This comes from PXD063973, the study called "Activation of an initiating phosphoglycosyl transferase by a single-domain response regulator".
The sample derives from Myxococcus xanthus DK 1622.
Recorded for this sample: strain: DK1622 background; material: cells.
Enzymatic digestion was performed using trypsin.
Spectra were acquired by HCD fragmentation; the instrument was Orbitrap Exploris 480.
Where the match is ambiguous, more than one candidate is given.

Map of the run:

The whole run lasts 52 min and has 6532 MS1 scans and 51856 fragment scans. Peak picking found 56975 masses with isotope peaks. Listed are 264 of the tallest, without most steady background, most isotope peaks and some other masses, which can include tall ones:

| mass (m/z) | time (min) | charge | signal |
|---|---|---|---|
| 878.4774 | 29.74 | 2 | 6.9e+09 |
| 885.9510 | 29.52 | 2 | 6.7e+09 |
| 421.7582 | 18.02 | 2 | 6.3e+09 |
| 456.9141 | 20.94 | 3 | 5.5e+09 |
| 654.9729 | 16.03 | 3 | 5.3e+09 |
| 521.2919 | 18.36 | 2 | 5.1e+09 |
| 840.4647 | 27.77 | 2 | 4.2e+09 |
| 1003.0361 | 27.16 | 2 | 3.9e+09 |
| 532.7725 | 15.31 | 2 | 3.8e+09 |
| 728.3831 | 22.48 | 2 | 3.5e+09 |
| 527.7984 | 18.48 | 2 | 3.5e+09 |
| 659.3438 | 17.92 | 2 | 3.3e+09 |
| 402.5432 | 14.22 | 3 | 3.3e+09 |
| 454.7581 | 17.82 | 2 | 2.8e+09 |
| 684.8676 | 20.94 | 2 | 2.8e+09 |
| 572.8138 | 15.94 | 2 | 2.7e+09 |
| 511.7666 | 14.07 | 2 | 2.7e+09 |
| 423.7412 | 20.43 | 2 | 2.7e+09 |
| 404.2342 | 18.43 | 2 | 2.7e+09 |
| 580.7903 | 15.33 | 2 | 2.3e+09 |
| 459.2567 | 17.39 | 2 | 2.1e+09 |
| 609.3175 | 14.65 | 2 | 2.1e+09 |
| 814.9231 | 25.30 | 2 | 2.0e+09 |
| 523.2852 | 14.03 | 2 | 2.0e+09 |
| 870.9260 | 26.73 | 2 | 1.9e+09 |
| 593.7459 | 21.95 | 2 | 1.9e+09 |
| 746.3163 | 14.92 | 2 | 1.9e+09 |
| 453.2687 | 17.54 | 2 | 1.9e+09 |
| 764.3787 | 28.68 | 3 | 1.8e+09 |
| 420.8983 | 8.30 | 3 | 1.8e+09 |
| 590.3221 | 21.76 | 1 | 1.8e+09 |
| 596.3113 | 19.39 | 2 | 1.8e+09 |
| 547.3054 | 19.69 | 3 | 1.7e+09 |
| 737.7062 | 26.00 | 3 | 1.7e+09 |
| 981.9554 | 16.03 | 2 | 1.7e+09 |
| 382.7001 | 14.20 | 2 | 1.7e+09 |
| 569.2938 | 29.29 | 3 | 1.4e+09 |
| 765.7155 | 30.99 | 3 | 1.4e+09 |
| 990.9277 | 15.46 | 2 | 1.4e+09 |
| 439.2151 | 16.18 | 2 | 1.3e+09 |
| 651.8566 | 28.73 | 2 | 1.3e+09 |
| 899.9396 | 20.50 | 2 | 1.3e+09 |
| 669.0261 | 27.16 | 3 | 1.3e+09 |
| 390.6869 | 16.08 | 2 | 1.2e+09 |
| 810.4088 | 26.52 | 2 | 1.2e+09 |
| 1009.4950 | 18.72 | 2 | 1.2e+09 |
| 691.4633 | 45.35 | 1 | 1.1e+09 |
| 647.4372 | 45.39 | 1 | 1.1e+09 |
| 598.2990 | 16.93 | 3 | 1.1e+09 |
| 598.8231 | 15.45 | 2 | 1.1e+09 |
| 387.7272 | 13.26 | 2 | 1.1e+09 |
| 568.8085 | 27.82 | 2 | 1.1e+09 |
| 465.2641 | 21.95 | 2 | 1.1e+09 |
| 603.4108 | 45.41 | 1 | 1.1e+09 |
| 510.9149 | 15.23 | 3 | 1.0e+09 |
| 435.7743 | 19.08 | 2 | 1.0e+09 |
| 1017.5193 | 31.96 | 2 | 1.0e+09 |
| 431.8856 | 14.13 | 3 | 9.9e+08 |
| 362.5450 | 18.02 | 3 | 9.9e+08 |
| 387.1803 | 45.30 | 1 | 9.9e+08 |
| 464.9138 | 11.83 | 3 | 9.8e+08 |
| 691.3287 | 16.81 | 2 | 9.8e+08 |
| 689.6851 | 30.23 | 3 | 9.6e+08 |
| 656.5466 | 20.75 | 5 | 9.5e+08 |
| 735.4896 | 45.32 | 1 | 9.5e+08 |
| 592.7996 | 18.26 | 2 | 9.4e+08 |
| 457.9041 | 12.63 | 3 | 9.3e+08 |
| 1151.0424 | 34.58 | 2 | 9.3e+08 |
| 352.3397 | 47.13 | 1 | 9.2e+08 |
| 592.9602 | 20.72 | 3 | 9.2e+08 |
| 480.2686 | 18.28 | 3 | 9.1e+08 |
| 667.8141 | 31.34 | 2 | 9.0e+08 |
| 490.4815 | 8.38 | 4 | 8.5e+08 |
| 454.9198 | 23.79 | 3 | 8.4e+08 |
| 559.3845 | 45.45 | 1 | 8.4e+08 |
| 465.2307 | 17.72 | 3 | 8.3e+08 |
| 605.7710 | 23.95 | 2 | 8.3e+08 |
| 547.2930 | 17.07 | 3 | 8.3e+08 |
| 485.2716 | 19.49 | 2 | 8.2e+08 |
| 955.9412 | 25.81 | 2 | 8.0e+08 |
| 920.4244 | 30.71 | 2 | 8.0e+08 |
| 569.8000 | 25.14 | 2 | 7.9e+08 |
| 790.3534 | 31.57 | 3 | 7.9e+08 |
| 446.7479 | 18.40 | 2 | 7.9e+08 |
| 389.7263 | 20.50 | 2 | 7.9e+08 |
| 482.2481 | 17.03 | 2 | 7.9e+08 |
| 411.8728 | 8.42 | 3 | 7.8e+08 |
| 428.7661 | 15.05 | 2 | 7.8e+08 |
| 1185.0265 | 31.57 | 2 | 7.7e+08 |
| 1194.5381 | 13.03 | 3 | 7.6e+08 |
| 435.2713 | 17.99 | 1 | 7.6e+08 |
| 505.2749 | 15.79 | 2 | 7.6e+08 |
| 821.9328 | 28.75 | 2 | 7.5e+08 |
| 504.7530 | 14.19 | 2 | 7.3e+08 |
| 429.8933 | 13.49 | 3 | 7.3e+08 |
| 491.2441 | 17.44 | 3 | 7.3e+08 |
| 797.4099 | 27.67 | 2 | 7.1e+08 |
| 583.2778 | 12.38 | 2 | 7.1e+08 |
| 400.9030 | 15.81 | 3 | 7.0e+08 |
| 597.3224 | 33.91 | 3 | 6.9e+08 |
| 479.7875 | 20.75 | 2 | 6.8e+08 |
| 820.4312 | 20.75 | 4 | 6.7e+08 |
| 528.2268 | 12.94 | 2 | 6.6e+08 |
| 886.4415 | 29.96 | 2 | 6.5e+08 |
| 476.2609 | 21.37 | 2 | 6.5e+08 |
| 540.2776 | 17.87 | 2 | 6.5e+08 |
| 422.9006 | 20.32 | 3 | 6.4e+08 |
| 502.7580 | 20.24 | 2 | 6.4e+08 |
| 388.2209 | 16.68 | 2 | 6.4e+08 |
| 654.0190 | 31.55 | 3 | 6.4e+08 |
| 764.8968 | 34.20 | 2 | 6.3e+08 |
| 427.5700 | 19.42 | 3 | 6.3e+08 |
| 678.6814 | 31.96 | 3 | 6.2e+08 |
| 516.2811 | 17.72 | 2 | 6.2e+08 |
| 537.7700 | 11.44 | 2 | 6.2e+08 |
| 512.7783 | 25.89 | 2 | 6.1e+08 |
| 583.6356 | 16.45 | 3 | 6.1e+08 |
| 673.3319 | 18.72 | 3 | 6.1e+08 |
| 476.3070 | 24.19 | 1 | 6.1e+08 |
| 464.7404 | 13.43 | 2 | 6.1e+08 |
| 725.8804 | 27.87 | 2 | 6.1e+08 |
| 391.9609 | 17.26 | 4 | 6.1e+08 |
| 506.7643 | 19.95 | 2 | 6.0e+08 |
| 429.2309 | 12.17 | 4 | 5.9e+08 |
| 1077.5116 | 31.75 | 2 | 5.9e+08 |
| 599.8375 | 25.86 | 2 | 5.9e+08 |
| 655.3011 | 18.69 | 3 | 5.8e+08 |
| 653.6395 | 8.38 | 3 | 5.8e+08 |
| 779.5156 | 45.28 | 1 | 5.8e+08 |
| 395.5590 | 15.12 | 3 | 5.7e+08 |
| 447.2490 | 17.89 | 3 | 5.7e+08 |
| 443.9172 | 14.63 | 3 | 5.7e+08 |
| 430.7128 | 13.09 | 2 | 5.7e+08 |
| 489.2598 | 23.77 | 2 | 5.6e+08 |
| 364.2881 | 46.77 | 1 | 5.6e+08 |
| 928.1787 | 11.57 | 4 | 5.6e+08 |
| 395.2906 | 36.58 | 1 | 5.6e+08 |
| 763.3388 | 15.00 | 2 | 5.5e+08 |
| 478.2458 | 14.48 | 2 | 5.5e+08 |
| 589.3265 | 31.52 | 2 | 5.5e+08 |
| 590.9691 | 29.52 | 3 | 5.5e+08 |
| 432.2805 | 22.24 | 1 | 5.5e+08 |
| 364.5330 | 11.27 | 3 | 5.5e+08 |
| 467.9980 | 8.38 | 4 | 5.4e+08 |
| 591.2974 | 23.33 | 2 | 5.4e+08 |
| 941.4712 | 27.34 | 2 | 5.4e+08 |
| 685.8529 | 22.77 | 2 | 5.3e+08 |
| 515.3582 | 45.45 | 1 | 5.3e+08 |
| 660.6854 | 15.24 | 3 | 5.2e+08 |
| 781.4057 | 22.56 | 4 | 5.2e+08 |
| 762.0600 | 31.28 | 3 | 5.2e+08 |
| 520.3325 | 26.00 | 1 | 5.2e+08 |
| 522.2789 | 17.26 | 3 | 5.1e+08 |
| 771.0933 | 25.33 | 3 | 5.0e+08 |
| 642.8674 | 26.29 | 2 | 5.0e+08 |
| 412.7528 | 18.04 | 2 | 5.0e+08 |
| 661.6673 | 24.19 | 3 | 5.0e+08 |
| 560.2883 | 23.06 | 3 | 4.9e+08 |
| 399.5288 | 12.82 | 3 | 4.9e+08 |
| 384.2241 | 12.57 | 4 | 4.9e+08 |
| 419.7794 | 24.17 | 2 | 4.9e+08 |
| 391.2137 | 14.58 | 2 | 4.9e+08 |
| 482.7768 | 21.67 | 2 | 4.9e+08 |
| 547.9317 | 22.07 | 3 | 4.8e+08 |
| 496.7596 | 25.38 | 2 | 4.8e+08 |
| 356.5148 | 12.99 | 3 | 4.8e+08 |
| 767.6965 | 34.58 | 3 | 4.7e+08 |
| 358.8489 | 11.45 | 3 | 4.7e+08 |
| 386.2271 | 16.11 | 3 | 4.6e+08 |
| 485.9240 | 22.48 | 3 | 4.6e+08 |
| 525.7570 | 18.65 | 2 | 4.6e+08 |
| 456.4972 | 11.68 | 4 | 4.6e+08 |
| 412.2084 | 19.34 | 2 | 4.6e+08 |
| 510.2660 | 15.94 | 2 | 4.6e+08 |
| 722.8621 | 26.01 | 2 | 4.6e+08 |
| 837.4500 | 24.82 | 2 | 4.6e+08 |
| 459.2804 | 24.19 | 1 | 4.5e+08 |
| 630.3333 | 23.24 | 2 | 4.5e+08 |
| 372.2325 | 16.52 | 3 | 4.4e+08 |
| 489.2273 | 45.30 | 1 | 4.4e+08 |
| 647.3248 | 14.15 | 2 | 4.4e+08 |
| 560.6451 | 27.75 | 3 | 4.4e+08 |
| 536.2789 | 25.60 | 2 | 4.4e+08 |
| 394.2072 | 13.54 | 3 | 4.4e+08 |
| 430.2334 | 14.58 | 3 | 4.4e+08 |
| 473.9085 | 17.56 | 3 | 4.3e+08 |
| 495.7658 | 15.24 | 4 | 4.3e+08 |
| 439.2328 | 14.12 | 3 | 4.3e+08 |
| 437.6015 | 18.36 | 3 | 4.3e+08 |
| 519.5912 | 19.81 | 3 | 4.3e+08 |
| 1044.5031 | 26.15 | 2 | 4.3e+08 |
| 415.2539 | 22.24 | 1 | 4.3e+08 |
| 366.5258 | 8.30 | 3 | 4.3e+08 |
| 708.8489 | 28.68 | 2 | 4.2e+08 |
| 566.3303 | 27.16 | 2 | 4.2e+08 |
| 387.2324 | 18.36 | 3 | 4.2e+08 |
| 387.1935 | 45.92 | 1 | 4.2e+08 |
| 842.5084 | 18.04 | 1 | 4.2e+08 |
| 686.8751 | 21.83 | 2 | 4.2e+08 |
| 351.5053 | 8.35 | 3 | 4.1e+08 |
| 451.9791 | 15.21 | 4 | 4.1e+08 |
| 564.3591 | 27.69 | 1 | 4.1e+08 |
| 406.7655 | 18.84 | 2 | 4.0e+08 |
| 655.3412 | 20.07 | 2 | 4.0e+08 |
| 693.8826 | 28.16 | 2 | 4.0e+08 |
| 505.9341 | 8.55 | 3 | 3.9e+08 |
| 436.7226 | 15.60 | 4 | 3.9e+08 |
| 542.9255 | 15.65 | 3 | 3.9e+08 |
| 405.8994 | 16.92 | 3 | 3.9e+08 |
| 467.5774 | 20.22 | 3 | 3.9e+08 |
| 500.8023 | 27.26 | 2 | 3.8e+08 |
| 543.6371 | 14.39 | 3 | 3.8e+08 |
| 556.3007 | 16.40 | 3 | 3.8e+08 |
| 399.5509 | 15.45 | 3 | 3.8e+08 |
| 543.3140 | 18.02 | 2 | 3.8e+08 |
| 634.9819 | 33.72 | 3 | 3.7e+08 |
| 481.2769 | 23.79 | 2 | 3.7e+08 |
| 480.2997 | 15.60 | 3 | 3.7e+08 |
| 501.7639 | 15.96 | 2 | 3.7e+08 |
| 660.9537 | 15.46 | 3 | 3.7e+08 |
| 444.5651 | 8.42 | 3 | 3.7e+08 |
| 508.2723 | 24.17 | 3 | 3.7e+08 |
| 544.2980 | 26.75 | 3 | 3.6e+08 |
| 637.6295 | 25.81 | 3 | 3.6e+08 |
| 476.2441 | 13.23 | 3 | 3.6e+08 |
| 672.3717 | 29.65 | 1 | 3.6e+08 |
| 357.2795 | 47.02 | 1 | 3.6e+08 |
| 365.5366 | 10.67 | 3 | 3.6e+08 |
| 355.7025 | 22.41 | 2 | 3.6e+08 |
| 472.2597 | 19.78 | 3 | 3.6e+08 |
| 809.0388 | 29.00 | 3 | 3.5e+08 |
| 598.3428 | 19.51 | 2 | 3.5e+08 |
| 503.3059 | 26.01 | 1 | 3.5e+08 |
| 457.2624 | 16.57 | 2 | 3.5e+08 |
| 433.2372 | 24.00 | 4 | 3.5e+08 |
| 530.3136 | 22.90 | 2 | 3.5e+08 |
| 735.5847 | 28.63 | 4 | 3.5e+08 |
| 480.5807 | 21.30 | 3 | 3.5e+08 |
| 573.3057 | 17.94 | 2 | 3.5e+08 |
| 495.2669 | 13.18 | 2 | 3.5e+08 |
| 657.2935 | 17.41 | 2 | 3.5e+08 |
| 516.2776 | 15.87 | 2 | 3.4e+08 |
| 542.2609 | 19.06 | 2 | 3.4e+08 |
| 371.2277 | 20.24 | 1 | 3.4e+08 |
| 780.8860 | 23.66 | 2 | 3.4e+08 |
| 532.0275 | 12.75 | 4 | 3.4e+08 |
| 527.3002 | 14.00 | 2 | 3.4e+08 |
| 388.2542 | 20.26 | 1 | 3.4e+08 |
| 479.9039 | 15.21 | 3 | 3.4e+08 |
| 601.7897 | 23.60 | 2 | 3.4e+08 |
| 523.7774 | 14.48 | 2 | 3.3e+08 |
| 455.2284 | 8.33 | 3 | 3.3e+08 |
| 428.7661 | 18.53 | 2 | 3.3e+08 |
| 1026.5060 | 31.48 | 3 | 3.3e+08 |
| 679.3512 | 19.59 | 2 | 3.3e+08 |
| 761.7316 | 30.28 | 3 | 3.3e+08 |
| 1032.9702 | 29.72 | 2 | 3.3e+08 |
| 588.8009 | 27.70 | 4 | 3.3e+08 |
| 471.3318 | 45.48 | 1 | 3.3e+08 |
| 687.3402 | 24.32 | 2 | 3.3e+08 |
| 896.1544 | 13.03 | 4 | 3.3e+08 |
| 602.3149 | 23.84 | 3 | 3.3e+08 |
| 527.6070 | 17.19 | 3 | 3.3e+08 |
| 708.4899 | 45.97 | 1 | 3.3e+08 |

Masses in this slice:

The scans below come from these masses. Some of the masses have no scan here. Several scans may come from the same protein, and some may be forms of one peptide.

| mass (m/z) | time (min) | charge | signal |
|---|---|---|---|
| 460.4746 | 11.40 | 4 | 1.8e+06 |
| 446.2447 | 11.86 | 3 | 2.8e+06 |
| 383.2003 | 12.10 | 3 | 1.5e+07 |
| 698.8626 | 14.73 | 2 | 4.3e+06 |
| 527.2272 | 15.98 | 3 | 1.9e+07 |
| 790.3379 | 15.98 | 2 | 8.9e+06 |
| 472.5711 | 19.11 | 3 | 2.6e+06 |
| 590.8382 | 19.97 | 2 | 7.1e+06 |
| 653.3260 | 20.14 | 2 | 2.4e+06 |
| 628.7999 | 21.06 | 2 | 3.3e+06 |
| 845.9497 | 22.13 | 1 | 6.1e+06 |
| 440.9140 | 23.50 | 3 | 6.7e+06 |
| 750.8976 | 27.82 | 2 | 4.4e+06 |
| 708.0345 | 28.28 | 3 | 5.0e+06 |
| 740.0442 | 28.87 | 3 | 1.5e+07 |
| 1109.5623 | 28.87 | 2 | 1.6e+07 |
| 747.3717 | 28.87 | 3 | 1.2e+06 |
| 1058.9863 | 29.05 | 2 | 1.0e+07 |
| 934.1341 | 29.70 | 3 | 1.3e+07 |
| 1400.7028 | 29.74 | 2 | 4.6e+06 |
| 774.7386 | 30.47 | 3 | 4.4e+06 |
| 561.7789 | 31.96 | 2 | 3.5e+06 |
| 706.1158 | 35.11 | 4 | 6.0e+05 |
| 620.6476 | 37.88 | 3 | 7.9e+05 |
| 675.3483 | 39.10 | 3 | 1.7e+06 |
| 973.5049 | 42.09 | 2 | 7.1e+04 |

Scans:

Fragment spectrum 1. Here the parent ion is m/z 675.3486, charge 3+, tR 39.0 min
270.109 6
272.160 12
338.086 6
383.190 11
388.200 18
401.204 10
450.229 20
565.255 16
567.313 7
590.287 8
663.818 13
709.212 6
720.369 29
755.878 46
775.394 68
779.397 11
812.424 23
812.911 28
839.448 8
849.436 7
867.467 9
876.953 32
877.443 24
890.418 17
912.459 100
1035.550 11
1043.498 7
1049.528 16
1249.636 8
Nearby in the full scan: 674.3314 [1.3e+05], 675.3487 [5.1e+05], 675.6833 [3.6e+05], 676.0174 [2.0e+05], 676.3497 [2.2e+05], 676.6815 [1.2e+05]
Putative peptide: no confident match

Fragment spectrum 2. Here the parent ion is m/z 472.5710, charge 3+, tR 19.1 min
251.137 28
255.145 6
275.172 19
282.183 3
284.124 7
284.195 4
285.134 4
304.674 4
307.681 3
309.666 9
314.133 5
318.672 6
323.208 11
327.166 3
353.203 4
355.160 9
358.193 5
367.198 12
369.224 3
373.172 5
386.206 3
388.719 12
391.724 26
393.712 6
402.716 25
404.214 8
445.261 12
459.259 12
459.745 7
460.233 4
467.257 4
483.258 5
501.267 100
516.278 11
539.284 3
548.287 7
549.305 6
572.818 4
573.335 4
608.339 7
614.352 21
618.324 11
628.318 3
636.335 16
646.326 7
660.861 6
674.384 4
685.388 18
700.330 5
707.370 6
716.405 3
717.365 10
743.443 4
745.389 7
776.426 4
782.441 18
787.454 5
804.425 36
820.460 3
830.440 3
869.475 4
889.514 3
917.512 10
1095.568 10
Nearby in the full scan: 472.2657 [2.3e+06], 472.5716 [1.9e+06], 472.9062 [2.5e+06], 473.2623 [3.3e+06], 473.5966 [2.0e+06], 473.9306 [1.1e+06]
Putative peptide: EKPWSAAEC[Carbamidomethyl]LPK (0.90)
Source protein: Polymerase/histidinol phosphatase N-terminal domain-containing protein (MXAN_3697, Q1D639)
Fragment assignments: 628.318 is b_5+; 646.326 is y_5+; 700.330 is y_6-NH3+; 717.365 is y_6+

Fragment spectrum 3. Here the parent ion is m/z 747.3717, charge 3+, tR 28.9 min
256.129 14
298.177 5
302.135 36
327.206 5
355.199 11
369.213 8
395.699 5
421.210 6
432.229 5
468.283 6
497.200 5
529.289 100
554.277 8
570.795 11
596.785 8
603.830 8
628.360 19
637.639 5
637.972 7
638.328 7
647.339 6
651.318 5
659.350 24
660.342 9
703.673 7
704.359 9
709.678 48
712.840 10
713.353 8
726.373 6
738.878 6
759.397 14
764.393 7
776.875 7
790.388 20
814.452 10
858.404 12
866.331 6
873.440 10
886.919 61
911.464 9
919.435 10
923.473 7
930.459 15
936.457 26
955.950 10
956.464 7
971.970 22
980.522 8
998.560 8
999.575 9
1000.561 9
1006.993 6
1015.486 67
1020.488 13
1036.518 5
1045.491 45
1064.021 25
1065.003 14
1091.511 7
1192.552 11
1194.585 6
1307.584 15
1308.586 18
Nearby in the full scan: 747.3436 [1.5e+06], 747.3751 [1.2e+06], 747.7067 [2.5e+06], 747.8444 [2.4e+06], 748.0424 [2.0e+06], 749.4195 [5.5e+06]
Putative peptide: no confident match

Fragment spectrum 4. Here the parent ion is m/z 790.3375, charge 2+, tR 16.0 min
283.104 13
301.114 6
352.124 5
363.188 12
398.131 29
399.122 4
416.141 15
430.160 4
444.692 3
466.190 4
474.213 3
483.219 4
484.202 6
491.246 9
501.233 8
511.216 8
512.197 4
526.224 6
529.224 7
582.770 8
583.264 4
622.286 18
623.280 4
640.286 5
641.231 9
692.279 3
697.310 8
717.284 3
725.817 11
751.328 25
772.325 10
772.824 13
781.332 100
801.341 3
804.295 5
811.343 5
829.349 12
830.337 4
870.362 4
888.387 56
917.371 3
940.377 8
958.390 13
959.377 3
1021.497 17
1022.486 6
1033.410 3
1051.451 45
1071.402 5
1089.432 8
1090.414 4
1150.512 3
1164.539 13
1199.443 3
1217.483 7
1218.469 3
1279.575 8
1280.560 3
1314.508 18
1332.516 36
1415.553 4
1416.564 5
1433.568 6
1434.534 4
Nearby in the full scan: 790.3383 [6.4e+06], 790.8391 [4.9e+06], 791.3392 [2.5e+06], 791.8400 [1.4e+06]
Putative peptide: EGNDLYHEMQDTK (0.99)
Source protein: ATP synthase subunit beta (atpD, Q1CX36)
Fragment assignments: 283.104 is b_3-H2O+; 301.114 is b_3+; 363.188 is y_3+; 398.131 is b_4-H2O+; 416.141 is b_4+; 444.692 is y_7++; 491.246 is y_4+; 501.233 is a_5+; 511.216 is b_5-H2O+; 512.197 is b_5-NH3+; 526.224 is y_8++; 529.224 is b_5+; 582.770 is y_9++; 622.286 is y_5+; 640.286 is y_10++; 697.310 is y_11++; 717.284 is b_12++; 725.817 is y_12++; 751.328 is y_6+; 781.332 is precursor-H2O++; 811.343 is b_7-H2O+; 829.349 is b_7+; 888.387 is y_7+; 940.377 is b_8-H2O+; 958.390 is b_8+; 1051.451 is y_8+; 1089.432 is b_9+; 1164.539 is y_9+; 1217.483 is b_10+; 1279.575 is y_10+; 1314.508 is b_11-H2O+; 1332.516 is b_11+; 1415.553 is b_12-H2O+; 1416.564 is b_12-H2O+ iso1; 1433.568 is b_12+

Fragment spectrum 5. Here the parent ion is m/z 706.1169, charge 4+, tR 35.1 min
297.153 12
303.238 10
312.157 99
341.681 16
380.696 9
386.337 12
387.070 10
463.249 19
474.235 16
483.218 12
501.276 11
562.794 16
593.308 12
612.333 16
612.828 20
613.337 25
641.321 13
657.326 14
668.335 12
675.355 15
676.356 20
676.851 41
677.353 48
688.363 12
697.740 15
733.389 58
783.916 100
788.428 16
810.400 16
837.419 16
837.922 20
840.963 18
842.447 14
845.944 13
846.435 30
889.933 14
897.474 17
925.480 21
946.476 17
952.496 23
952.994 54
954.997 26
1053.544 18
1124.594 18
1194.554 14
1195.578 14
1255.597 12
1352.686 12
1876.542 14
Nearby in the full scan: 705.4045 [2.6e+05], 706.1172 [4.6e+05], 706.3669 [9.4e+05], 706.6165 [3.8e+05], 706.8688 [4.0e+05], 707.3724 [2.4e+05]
Putative peptide: VTNANLSAAADNLTLEVAQHLGENTVR (0.99)
Source protein: ATP synthase subunit beta (atpD, Q1CX36)
Fragment assignments: 297.153 is b_3-H2O+; 463.249 is y_8++; 483.218 is b_5-NH3+; 562.794 is y_10++; 612.333 is y_11++; 613.337 is b_6+; 657.326 is y_6-H2O+; 668.335 is y_12-NH3++; 675.355 is y_6+; 676.851 is y_12++; 677.353 is y_12++ iso1; 733.389 is y_13++; 783.916 is y_14++; 788.428 is y_7+; 842.447 is b_9+; 897.474 is y_16++; 925.480 is y_8+; 946.476 is y_17-NH3++; 954.997 is y_17++; 1053.544 is y_9+; 1124.594 is y_10+; 1352.686 is y_12+

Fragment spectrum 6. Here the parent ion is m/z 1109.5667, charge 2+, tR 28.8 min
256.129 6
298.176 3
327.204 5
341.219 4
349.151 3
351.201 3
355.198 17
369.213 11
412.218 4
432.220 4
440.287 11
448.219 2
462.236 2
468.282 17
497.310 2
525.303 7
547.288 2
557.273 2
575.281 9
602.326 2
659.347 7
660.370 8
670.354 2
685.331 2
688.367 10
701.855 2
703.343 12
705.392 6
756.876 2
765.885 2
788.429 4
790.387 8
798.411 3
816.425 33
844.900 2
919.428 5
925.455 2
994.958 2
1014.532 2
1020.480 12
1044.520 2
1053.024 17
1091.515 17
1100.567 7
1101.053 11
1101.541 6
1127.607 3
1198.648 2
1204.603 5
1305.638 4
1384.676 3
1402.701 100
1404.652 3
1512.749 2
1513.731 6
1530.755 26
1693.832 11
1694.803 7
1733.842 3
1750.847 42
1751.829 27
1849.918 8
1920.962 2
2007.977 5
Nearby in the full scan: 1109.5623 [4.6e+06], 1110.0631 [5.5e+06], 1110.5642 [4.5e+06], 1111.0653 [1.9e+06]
Putative peptide: IPSAVGYQPTLATEMGGLQER (0.99)
Source protein: ATP synthase subunit beta (atpD, Q1CX36)
Fragment assignments: 256.129 is int PSA; 298.176 is b_3+; 341.219 is a_4+; 349.151 is int GYQ; 351.201 is b_4-H2O+; 355.198 is int PSAV; 369.213 is b_4+; 412.218 is int PSAVG; 432.220 is y_3+; 440.287 is a_5+; 448.219 is int VGYQ; 468.282 is b_5+; 497.310 is a_6+; 525.303 is b_6+; 575.281 is int PSAVGY; 602.326 is y_5+; 659.347 is y_6+; 660.370 is a_7+; 670.354 is b_7-H2O+; 688.367 is b_7+; 701.855 is y_13++; 756.876 is y_14-H2O++; 765.885 is y_14++; 788.429 is a_8+; 790.387 is y_7+; 798.411 is b_8-H2O+; 816.425 is b_8+; 919.428 is y_8+; 925.455 is y_17++; 1014.532 is b_10+; 1020.480 is y_9+; 1044.520 is y_20-NH3++; 1053.024 is y_20++; 1091.515 is y_10+; 1100.567 is precursor-H2O++; 1101.053 is precursor-NH3++; 1127.607 is b_11+; 1198.648 is b_12+; 1204.603 is y_11+; 1305.638 is y_12+; 1384.676 is y_13-H2O+; 1402.701 is y_13+; 1512.749 is y_14-H2O+; 1513.731 is y_14-NH3+; 1530.755 is y_14+; 1693.832 is y_15+; 1750.847 is y_16+; 1849.918 is y_17+; 1920.962 is y_18+; 2007.977 is y_19+

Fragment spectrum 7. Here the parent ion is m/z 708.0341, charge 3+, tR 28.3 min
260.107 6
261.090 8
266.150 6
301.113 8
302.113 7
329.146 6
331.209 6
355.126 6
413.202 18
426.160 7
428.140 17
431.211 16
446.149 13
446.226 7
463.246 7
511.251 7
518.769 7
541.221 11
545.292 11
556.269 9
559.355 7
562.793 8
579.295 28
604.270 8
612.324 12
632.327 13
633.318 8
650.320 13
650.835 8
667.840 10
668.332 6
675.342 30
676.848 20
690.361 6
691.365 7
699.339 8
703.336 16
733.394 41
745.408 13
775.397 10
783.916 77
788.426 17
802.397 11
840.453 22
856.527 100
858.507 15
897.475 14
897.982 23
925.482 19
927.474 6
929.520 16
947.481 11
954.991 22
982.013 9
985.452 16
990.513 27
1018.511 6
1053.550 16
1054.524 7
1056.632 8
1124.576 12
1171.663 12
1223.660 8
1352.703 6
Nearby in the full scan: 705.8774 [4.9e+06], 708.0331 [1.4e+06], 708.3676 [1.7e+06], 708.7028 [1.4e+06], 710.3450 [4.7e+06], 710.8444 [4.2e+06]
Compared with scan 5, this peptide measures about 699.36 Da lighter. The peaks in common include that scan's y_10++, y_11++, y_12+, y_12++, y_13++, y_14++, y_16++ and y_17++.
Putative peptide: AAADNLTLEVAQHLGENTVR (0.99)
Source protein: ATP synthase subunit beta (atpD, Q1CX36)
Fragment assignments: 301.113 is int ADN; 329.146 is b_4+; 426.160 is b_5-NH3+; 463.246 is y_8++; 518.769 is y_9-NH3++; 556.269 is b_6+; 562.793 is y_10++; 612.324 is y_11++; 667.840 is b_13++; 668.332 is y_12-NH3++; 675.342 is y_6+; 676.848 is y_12++; 733.394 is y_13++; 775.397 is y_14-NH3++; 783.916 is y_14++; 788.426 is y_7+; 840.453 is y_15++; 897.475 is y_16++; 897.982 is y_16++ iso1; 925.482 is y_8+; 954.991 is y_17++; 982.013 is y_18-NH3++; 990.513 is y_18++; 1053.550 is y_9+; 1124.576 is y_10+; 1223.660 is y_11+; 1352.703 is y_12+

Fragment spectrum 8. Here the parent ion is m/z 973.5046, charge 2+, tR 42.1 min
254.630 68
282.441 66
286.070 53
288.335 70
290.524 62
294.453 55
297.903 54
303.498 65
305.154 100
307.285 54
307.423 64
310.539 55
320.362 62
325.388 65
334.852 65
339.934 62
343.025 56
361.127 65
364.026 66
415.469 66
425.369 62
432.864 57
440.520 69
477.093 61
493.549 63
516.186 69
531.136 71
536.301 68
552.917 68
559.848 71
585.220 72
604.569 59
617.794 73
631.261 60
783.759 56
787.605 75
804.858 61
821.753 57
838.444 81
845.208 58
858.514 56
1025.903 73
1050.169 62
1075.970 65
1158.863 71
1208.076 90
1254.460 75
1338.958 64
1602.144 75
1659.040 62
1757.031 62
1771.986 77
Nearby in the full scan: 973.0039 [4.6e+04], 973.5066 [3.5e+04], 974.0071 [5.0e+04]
Putative peptide: no confident match

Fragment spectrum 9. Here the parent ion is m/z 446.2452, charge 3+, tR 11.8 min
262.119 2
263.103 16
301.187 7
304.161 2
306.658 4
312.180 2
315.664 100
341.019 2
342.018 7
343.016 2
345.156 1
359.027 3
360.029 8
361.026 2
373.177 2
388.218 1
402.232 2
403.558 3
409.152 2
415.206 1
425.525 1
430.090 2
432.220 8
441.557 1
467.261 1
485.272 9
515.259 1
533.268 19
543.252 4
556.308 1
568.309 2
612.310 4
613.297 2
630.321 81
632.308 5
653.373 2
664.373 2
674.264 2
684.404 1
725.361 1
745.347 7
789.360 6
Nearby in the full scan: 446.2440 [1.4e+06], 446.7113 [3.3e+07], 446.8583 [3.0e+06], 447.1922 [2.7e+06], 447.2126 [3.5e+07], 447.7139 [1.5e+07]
Putative peptide: AGPEALNPSKAPGK (0.60)
Source protein: Gamma-glutamylcyclotransferase (MXAN_5694, Q1D0J1), if the peptide is right
Fragment assignments: 301.187 is y_3+; 403.558 is y_12+++; 556.308 is y_11++; 684.404 is y_7+
Probably co-isolated: FDPTQER [z=2] - 263.103 is b_2+; 304.161 is y_2+; 432.220 is y_3+; 533.268 is y_4+; 630.321 is y_5+; 745.347 is y_6+

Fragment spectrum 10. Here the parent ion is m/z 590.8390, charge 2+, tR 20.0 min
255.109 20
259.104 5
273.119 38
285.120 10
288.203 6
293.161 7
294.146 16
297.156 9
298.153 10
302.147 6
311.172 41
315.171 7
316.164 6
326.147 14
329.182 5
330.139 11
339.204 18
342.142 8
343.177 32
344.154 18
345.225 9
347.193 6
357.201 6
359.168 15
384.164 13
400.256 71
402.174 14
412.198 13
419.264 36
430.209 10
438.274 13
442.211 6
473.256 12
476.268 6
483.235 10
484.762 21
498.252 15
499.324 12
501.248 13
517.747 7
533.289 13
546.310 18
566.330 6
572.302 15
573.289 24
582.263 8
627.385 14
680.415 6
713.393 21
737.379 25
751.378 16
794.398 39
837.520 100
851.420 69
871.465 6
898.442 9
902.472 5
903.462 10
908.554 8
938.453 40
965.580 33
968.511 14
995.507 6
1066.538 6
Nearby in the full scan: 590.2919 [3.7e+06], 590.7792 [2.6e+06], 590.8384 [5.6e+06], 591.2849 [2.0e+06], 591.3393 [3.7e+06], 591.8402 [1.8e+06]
Putative peptide: NTGAPIQVPVGK (0.99)
Source protein: ATP synthase subunit beta (atpD, Q1CX36)
Fragment assignments: 255.109 is b_3-H2O+; 273.119 is b_3+; 316.164 is a_4+; 326.147 is b_4-H2O+; 339.204 is int PIQ; 344.154 is b_4+; 400.256 is y_4+; 419.264 is y_8++; 438.274 is int PIQV; 499.324 is y_5+; 627.385 is y_6+; 837.520 is y_8+; 908.554 is y_9+; 965.580 is y_10+
Probably co-isolated: AGNSGGFGGMGLR [z=2] - 288.203 is y_2+; 330.139 is b_4+; 345.225 is y_3+; 476.268 is y_4+; 533.289 is y_5+; 737.379 is y_7+; 794.398 is y_8+; 851.420 is y_9+; 938.453 is y_10+

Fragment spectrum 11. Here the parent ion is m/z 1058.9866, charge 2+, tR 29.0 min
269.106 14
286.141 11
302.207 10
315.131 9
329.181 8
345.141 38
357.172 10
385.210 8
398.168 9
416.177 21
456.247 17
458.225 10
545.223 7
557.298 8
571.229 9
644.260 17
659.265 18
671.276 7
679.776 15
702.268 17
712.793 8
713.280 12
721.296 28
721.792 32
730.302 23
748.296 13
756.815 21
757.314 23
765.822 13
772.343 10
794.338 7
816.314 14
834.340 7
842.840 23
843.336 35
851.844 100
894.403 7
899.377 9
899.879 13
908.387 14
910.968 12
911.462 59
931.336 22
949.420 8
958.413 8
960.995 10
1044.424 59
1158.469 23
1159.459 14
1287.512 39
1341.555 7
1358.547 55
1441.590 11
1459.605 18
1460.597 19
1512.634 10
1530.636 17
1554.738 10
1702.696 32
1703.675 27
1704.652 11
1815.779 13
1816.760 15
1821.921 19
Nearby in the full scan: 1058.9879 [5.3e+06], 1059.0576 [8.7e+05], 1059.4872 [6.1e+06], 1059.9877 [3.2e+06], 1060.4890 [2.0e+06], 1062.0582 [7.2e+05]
Putative peptide: no confident match

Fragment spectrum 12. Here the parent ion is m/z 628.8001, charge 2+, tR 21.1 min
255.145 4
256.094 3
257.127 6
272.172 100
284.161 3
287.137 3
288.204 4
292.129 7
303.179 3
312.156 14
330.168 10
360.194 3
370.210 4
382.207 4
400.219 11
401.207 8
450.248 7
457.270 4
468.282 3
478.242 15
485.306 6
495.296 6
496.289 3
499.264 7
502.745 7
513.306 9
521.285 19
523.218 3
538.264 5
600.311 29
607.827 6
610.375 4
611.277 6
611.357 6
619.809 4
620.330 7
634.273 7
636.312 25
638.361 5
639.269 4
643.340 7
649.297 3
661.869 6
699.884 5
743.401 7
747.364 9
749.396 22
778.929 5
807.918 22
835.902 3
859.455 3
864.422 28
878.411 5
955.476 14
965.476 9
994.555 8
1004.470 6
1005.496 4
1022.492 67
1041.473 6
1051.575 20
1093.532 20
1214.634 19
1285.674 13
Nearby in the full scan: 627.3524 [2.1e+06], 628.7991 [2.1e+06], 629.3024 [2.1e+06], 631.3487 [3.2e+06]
Putative peptide: YAGTDLDAFQR (0.99)
Source protein: ABC transporter, permease protein (MXAN_2429, Q1D9M4)
Fragment assignments: 292.129 is b_3+; 303.179 is y_2+; 312.156 is int TDL-H2O; 330.168 is int TDL; 450.248 is y_3+; 502.745 is y_9-H2O++; 521.285 is y_4+; 538.264 is y_10-H2O++; 636.312 is y_5+; 749.396 is y_6+; 864.422 is y_7+; 965.476 is y_8+; 1022.492 is y_9+; 1093.532 is y_10+

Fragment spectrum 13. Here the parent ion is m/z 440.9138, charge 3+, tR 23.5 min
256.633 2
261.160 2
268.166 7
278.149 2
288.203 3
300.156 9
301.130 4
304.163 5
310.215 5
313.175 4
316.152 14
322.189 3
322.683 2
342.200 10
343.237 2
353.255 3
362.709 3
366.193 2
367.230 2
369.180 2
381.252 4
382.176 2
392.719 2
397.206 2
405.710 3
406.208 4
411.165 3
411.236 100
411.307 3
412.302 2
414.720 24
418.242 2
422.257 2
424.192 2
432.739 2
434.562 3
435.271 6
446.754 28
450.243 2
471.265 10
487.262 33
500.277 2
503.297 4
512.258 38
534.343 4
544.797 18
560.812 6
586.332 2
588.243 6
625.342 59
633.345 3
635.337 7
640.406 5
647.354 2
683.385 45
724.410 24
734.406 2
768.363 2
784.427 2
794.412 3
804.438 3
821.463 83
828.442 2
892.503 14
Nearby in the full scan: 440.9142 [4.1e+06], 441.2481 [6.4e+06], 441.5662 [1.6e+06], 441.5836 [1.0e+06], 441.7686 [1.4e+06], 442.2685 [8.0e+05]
Putative peptide: SLDLAPVIAHER (0.99)
Source protein: Gamma-glutamylcyclotransferase (MXAN_5694, Q1D0J1)
Fragment assignments: 256.633 is y_4++; 268.166 is int APV; 300.156 is int DLA; 304.163 is y_2+; 310.215 is int PVI; 313.175 is y_5++; 316.152 is b_3+; 322.189 is int IAH; 362.709 is y_6++; 381.252 is int LAPV; 397.206 is int DLAP; 411.236 is y_7++; 424.192 is y_3-NH3+; 446.754 is y_8++; 500.277 is b_5+; 503.297 is y_9++; 512.258 is y_4+; 560.812 is y_10++; 625.342 is y_5+; 647.354 is int PVIAHE; 724.410 is y_6+; 804.438 is y_7-NH3+; 821.463 is y_7+; 892.503 is y_8+

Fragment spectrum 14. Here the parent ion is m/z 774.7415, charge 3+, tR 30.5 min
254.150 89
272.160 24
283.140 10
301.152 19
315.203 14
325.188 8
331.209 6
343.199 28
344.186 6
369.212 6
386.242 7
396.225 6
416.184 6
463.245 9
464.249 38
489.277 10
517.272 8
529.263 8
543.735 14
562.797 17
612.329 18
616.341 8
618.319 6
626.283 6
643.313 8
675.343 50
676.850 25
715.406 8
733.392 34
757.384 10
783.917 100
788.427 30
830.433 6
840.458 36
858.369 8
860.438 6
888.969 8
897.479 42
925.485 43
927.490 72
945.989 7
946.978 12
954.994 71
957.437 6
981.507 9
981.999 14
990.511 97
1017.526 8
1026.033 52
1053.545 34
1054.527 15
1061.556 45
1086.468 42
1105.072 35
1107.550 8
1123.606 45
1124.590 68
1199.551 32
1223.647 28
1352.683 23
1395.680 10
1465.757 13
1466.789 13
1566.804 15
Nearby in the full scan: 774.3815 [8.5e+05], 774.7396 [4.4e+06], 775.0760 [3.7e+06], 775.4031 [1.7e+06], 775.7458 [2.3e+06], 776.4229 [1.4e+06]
Relative to scan 7, the neutral mass is about 200.12 Da heavier. Shared peaks include scan 7's y_12+, y_12++, y_13++, y_14++, y_15++, y_16++, y_17++ and y_18++. Shifted by that mass: scan 7's b_4+ to 529.263 (b_6+ here).
Putative peptide: LSAAADNLTLEVAQHLGENTVR (0.99)
Source protein: ATP synthase subunit beta (atpD, Q1CX36)
Fragment assignments: 254.150 is b_3-H2O+; 272.160 is b_3+; 301.152 is y_5-NH3++; 315.203 is a_4+; 325.188 is b_4-H2O+; 343.199 is b_4+; 396.225 is b_5-H2O+; 463.245 is y_8++; 489.277 is y_4+; 529.263 is b_6+; 562.797 is y_10++; 612.329 is y_11++; 618.319 is y_5+; 626.283 is b_7-NH3+; 643.313 is b_7+; 675.343 is y_6+; 676.850 is y_12++; 733.392 is y_13++; 783.917 is y_14++; 788.427 is y_7+; 840.458 is y_15++; 888.969 is y_16-NH3++; 897.479 is y_16++; 925.485 is y_8+; 945.989 is y_17-H2O++; 954.994 is y_17++; 981.507 is y_18-H2O++; 981.999 is y_18-NH3++; 990.511 is y_18++; 1017.526 is y_19-NH3++; 1026.033 is y_19++; 1053.545 is y_9+; 1061.556 is y_20++; 1105.072 is y_21++; 1107.550 is y_10-NH3+; 1124.590 is y_10+; 1223.647 is y_11+; 1352.683 is y_12+; 1465.757 is y_13+; 1566.804 is y_14+

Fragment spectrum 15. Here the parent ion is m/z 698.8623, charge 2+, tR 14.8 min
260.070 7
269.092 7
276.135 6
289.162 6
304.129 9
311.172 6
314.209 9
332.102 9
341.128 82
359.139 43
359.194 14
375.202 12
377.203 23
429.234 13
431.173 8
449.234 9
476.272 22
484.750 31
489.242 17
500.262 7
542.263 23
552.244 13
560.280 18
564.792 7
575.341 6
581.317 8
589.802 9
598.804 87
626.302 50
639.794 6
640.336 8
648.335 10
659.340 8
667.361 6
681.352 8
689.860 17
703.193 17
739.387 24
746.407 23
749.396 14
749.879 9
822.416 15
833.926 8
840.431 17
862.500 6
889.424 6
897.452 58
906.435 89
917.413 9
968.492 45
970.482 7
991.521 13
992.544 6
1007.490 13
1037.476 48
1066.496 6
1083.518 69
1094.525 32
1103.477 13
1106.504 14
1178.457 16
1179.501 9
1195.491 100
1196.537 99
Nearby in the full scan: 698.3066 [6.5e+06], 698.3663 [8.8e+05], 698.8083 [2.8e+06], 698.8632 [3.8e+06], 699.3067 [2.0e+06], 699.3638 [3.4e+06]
Putative peptide: TVLDAGTIHNEAR (0.99)
Source protein: SET domain protein (MXAN_2378, Q1D9S5)
Fragment assignments: 314.209 is b_3+; 375.202 is y_3+; 429.234 is b_4+; 449.234 is y_8++; 484.750 is y_9++; 489.242 is y_4+; 542.263 is y_10++; 589.802 is y_11-H2O++; 598.804 is y_11++; 626.302 is y_5+; 640.336 is b_7-H2O+; 648.335 is y_12++; 689.860 is precursor-H2O++; 739.387 is y_6+; 822.416 is y_7-H2O+; 840.431 is y_7+; 897.452 is y_8+; 968.492 is y_9+; 1066.496 is y_10-NH3+; 1083.518 is y_10+

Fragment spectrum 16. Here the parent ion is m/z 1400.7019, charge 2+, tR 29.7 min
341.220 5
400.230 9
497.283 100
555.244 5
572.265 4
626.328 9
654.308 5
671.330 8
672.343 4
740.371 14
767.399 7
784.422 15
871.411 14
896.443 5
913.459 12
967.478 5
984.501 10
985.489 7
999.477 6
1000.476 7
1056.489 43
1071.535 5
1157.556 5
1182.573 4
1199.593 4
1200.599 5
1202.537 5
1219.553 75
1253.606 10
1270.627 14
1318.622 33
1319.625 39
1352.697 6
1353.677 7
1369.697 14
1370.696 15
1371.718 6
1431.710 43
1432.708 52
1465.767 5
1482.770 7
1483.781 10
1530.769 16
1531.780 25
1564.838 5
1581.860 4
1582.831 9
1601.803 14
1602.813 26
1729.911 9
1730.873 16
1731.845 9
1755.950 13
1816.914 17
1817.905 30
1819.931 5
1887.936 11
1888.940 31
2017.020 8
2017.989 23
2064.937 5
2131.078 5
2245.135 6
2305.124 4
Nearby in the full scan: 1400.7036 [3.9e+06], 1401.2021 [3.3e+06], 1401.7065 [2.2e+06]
Putative peptide: VIQTDNLEASQAVLVYGQMNEPPGAR (0.99)
Source protein: ATP synthase subunit beta (atpD, Q1CX36)
Fragment assignments: 341.220 is b_3+; 400.230 is y_4+; 497.283 is y_5+; 626.328 is y_6+; 654.308 is b_6-NH3+; 671.330 is b_6+; 740.371 is y_7+; 767.399 is b_7-NH3+; 784.422 is b_7+; 871.411 is y_8+; 896.443 is b_8-NH3+; 913.459 is b_8+; 967.478 is b_9-NH3+; 984.501 is b_9+; 999.477 is y_9+; 1000.476 is y_19-NH3++; 1056.489 is y_10+; 1071.535 is b_10+; 1182.573 is b_11-NH3+; 1199.593 is b_11+; 1200.599 is b_11+ iso1; 1202.537 is y_11-NH3+; 1219.553 is y_11+; 1253.606 is b_12-NH3+; 1270.627 is b_12+; 1318.622 is y_12+; 1319.625 is y_12+ iso1; 1369.697 is b_13+; 1370.696 is b_13+ iso1; 1431.710 is y_13+; 1432.708 is y_13+ iso1; 1465.767 is b_14-NH3+; 1482.770 is b_14+; 1483.781 is b_14+ iso1; 1530.769 is y_14+; 1531.780 is y_14+ iso1; 1564.838 is b_15-NH3+; 1581.860 is b_15+; 1601.803 is y_15+; 1602.813 is y_15+ iso1; 1816.914 is y_17+; 1817.905 is y_17+ iso1; 1887.936 is y_18+

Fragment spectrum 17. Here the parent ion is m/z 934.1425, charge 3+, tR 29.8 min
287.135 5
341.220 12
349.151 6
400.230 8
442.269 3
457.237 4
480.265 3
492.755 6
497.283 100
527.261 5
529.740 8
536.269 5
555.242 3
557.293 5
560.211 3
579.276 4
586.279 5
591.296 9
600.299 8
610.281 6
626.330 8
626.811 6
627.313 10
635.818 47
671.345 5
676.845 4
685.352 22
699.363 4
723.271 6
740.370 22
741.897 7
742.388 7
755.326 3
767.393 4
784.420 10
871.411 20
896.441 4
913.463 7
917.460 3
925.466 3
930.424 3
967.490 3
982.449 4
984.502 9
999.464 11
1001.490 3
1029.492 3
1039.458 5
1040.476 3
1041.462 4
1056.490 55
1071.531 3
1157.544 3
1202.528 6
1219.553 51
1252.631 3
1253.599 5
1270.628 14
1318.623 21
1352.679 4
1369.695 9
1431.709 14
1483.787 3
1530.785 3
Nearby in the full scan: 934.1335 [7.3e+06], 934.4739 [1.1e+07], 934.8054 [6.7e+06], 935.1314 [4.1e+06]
Same neutral mass as scan 16, at another charge and at about the same time. Shared peaks include that scan's y_7+, y_8+, y_9+, y_10+, y_11+, y_12+, y_13+ and y_14+.
Putative peptide: VIQTDNLEASQAVLVYGQMNEPPGAR (0.90)
Source protein: ATP synthase subunit beta (atpD, Q1CX36)
Fragment assignments: 287.135 is int ASQ; 341.220 is b_3+; 349.151 is int YGQ; 400.230 is y_4+; 442.269 is b_4+; 497.283 is y_5+; 557.293 is b_5+; 610.281 is y_11++; 626.330 is y_6+; 740.370 is y_7+; 767.393 is b_7-NH3+; 784.420 is b_7+; 871.411 is y_8+; 896.441 is b_8-NH3+; 913.463 is b_8+; 982.449 is y_9-NH3+; 984.502 is b_9+; 999.464 is y_9+; 1039.458 is y_10-NH3+; 1056.490 is y_10+; 1071.531 is b_10+; 1202.528 is y_11-NH3+; 1219.553 is y_11+; 1253.599 is b_12-NH3+; 1270.628 is b_12+; 1318.623 is y_12+; 1352.679 is b_13-NH3+; 1369.695 is b_13+; 1431.709 is y_13+; 1530.785 is y_14+

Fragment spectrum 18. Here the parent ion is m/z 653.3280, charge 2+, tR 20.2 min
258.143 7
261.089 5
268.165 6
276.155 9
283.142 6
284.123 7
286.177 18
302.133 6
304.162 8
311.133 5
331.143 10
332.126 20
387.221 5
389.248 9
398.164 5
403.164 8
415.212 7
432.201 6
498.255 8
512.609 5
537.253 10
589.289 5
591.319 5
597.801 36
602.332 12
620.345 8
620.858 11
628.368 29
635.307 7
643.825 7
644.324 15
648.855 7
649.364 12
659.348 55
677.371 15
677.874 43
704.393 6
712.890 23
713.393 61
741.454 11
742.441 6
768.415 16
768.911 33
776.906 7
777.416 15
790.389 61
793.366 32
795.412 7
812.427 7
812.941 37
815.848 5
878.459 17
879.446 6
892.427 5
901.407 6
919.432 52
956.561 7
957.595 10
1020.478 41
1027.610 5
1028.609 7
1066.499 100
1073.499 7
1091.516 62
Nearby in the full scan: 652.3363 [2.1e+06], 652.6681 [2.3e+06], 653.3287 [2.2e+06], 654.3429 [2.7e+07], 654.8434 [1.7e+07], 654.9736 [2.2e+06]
Compared with scan 6, the neutral mass is about 912.48 Da lighter. The peaks in common include scan 6's y_5+, y_6+, y_7+, y_8+, y_9+ and y_10+. Moved by the same mass: that scan's b_12+ to 286.177 (b_3+ here).
Putative peptide: TLATEMGGLQER (0.99)
Source protein: ATP synthase subunit beta (atpD, Q1CX36)
Fragment assignments: 268.165 is b_3-H2O+; 284.123 is int ATE-H2O; 286.177 is b_3+; 302.133 is int ATE; 304.162 is y_2+; 387.221 is b_4+; 498.255 is b_5-H2O+; 537.253 is y_10-H2O++; 602.332 is y_5+; 644.324 is precursor-H2O++; 659.348 is y_6+; 790.389 is y_7+; 919.432 is y_8+; 1020.478 is y_9+; 1073.499 is y_10-H2O+; 1091.516 is y_10+

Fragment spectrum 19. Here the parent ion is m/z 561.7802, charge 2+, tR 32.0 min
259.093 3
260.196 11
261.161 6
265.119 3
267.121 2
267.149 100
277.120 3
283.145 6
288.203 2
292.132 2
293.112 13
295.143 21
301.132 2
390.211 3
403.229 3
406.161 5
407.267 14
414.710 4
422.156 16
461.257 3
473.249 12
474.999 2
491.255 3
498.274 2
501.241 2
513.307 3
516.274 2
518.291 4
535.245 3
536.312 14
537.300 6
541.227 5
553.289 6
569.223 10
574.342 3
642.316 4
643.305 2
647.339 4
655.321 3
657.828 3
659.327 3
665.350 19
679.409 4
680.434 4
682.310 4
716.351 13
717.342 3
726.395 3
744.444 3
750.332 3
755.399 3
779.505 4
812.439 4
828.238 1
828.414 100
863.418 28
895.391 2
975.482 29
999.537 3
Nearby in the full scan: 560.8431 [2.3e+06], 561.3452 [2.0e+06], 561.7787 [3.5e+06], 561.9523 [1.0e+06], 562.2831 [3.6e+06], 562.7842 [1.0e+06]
Putative peptide: FFYEEFLK (0.99)
Source protein: ABC transporter, permease protein (MXAN_2429, Q1D9M4)
Fragment assignments: 259.093 is int EE; 260.196 is y_2+; 265.119 is int YE-CO; 267.149 is a_2+; 277.120 is int EF; 293.112 is int YE; 295.143 is b_2+; 406.161 is int EEF; 407.267 is y_3+; 414.710 is y_6++; 422.156 is int YEE; 518.291 is y_4-H2O+; 536.312 is y_4+; 569.223 is int FYEE; 647.339 is y_5-H2O+; 665.350 is y_5+; 828.414 is y_6+; 975.482 is y_7+
Probably co-isolated: FIFGWPNSR [z=2] - 261.161 is b_2+; 473.249 is y_4+; 659.327 is y_5+; 716.351 is y_6+; 863.418 is y_7+

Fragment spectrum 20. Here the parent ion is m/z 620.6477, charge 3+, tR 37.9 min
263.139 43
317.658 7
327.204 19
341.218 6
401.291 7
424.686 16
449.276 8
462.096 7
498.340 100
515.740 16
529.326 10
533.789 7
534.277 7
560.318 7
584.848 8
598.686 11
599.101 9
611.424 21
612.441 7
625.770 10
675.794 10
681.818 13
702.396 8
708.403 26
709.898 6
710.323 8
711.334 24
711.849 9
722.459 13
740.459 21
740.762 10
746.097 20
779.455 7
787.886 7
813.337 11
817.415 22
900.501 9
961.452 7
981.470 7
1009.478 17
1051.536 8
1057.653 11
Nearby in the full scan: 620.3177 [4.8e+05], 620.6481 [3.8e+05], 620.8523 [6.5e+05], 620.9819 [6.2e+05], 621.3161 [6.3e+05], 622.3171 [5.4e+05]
Putative peptide: no confident match

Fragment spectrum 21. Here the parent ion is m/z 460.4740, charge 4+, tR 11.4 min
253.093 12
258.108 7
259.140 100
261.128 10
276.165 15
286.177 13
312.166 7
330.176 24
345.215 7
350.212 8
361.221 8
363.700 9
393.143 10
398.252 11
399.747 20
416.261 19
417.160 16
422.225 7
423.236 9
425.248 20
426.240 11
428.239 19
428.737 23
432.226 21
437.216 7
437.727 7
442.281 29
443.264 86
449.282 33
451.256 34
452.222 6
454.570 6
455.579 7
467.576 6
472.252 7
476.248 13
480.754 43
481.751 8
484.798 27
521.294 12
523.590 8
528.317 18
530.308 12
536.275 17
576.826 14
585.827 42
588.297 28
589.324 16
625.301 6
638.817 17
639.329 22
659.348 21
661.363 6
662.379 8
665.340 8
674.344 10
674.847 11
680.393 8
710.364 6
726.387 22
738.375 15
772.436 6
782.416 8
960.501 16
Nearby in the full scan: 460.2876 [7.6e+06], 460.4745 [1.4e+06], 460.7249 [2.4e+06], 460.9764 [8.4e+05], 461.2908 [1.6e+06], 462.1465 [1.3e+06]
Putative peptide: YAEGAATSQPHHLDVSR (0.99)
Source protein: Conserved domain protein (MXAN_2993, Q1D821)
Fragment assignments: 258.108 is int AEG; 361.221 is y_3+; 363.700 is y_6++; 432.226 is y_7++; 476.248 is y_4+; 480.754 is y_8++; 536.275 is y_9-NH3++; 588.297 is y_10++; 589.324 is y_5+; 638.817 is y_11++; 665.340 is y_12-H2O++; 674.344 is y_12++; 674.847 is y_12++ iso1; 726.387 is y_6+; 738.375 is y_14++; 960.501 is y_8+

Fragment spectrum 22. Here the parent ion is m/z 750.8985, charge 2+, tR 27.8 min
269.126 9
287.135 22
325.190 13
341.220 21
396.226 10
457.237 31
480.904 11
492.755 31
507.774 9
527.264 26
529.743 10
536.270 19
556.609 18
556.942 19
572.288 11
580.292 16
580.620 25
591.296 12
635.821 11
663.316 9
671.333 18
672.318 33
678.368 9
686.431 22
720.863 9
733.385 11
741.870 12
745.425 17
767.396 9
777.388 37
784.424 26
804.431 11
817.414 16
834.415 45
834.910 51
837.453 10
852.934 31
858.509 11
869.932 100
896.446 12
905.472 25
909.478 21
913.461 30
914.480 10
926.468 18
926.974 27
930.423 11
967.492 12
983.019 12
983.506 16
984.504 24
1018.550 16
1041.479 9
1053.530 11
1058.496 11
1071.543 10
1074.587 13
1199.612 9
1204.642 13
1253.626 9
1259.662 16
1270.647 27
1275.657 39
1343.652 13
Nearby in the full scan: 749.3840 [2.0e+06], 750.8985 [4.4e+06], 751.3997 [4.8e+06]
Relative to scan 16, this peptide measures about 1299.61 Da lighter. Shared peaks include that scan's b_3+, b_6+, b_7+, b_8+, b_9+, b_10+, b_11+ and b_12+.
Putative peptide: VIQTDNLEASQAVL (0.99)
Source protein: ATP synthase subunit beta (atpD, Q1CX36)
Fragment assignments: 341.220 is b_3+; 671.333 is b_6+; 767.396 is b_7-NH3+; 784.424 is b_7+; 896.446 is b_8-NH3+; 913.461 is b_8+; 967.492 is b_9-NH3+; 984.504 is b_9+; 1053.530 is b_10-H2O+; 1071.543 is b_10+; 1199.612 is b_11+; 1253.626 is b_12-NH3+; 1270.647 is b_12+

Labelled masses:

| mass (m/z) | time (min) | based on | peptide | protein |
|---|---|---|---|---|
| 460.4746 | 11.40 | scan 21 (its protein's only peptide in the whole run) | YAEGAATSQPHHLDVSR | Conserved domain protein (Q1D821) (rests on one peptide) |
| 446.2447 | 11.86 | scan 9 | AGPEALNPSKAPGK (uncertain) | Gamma-glutamylcyclotransferase (Q1D0J1), if the peptide is right |
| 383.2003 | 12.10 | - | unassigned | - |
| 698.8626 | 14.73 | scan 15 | TVLDAGTIHNEAR | SET domain protein (Q1D9S5) |
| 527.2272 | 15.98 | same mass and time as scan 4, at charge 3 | EGNDLYHEMQDTK | atpD |
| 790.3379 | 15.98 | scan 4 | EGNDLYHEMQDTK | atpD |
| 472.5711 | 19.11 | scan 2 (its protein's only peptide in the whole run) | EKPWSAAEC[Carbamidomethyl]LPK | Polymerase/histidinol phosphatase N-terminal domain-containing protein (Q1D639) (rests on one peptide) |
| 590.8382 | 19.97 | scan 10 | NTGAPIQVPVGK | atpD |
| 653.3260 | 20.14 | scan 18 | TLATEMGGLQER | atpD |
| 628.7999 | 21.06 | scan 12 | YAGTDLDAFQR | ABC transporter, permease protein (Q1D9M4) |
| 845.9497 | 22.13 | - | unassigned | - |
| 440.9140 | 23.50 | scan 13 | SLDLAPVIAHER | Gamma-glutamylcyclotransferase (Q1D0J1) |
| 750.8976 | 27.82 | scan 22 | VIQTDNLEASQAVL | atpD |
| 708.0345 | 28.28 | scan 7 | AAADNLTLEVAQHLGENTVR | atpD |
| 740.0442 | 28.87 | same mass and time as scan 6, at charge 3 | IPSAVGYQPTLATEMGGLQER | atpD |
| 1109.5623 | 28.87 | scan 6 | IPSAVGYQPTLATEMGGLQER | atpD |
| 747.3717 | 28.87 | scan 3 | unassigned | - |
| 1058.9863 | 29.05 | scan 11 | unassigned | - |
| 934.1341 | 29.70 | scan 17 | VIQTDNLEASQAVLVYGQMNEPPGAR | atpD |
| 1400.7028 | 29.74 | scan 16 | VIQTDNLEASQAVLVYGQMNEPPGAR | atpD |
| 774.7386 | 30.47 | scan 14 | LSAAADNLTLEVAQHLGENTVR | atpD |
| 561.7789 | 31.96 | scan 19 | FFYEEFLK | ABC transporter, permease protein (Q1D9M4) |
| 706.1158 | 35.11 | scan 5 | VTNANLSAAADNLTLEVAQHLGENTVR | atpD |
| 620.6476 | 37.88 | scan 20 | unassigned | - |
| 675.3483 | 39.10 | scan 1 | unassigned | - |
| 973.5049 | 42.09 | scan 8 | unassigned | - |

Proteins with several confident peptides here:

- Scans 4, 5, 6, 7, 10, 14, 16, 17, 18 and 22: 9 peptides of ATP synthase subunit beta (atpD, Q1CX36). These scans cover residues 37-63, 81-92, 196-234 and 280-300 of its 481 residues.
- Scans 12 and 19: 2 peptides of ABC transporter, permease protein (MXAN_2429, Q1D9M4). These scans cover residues 228-238 and 263-270 of its 702 residues.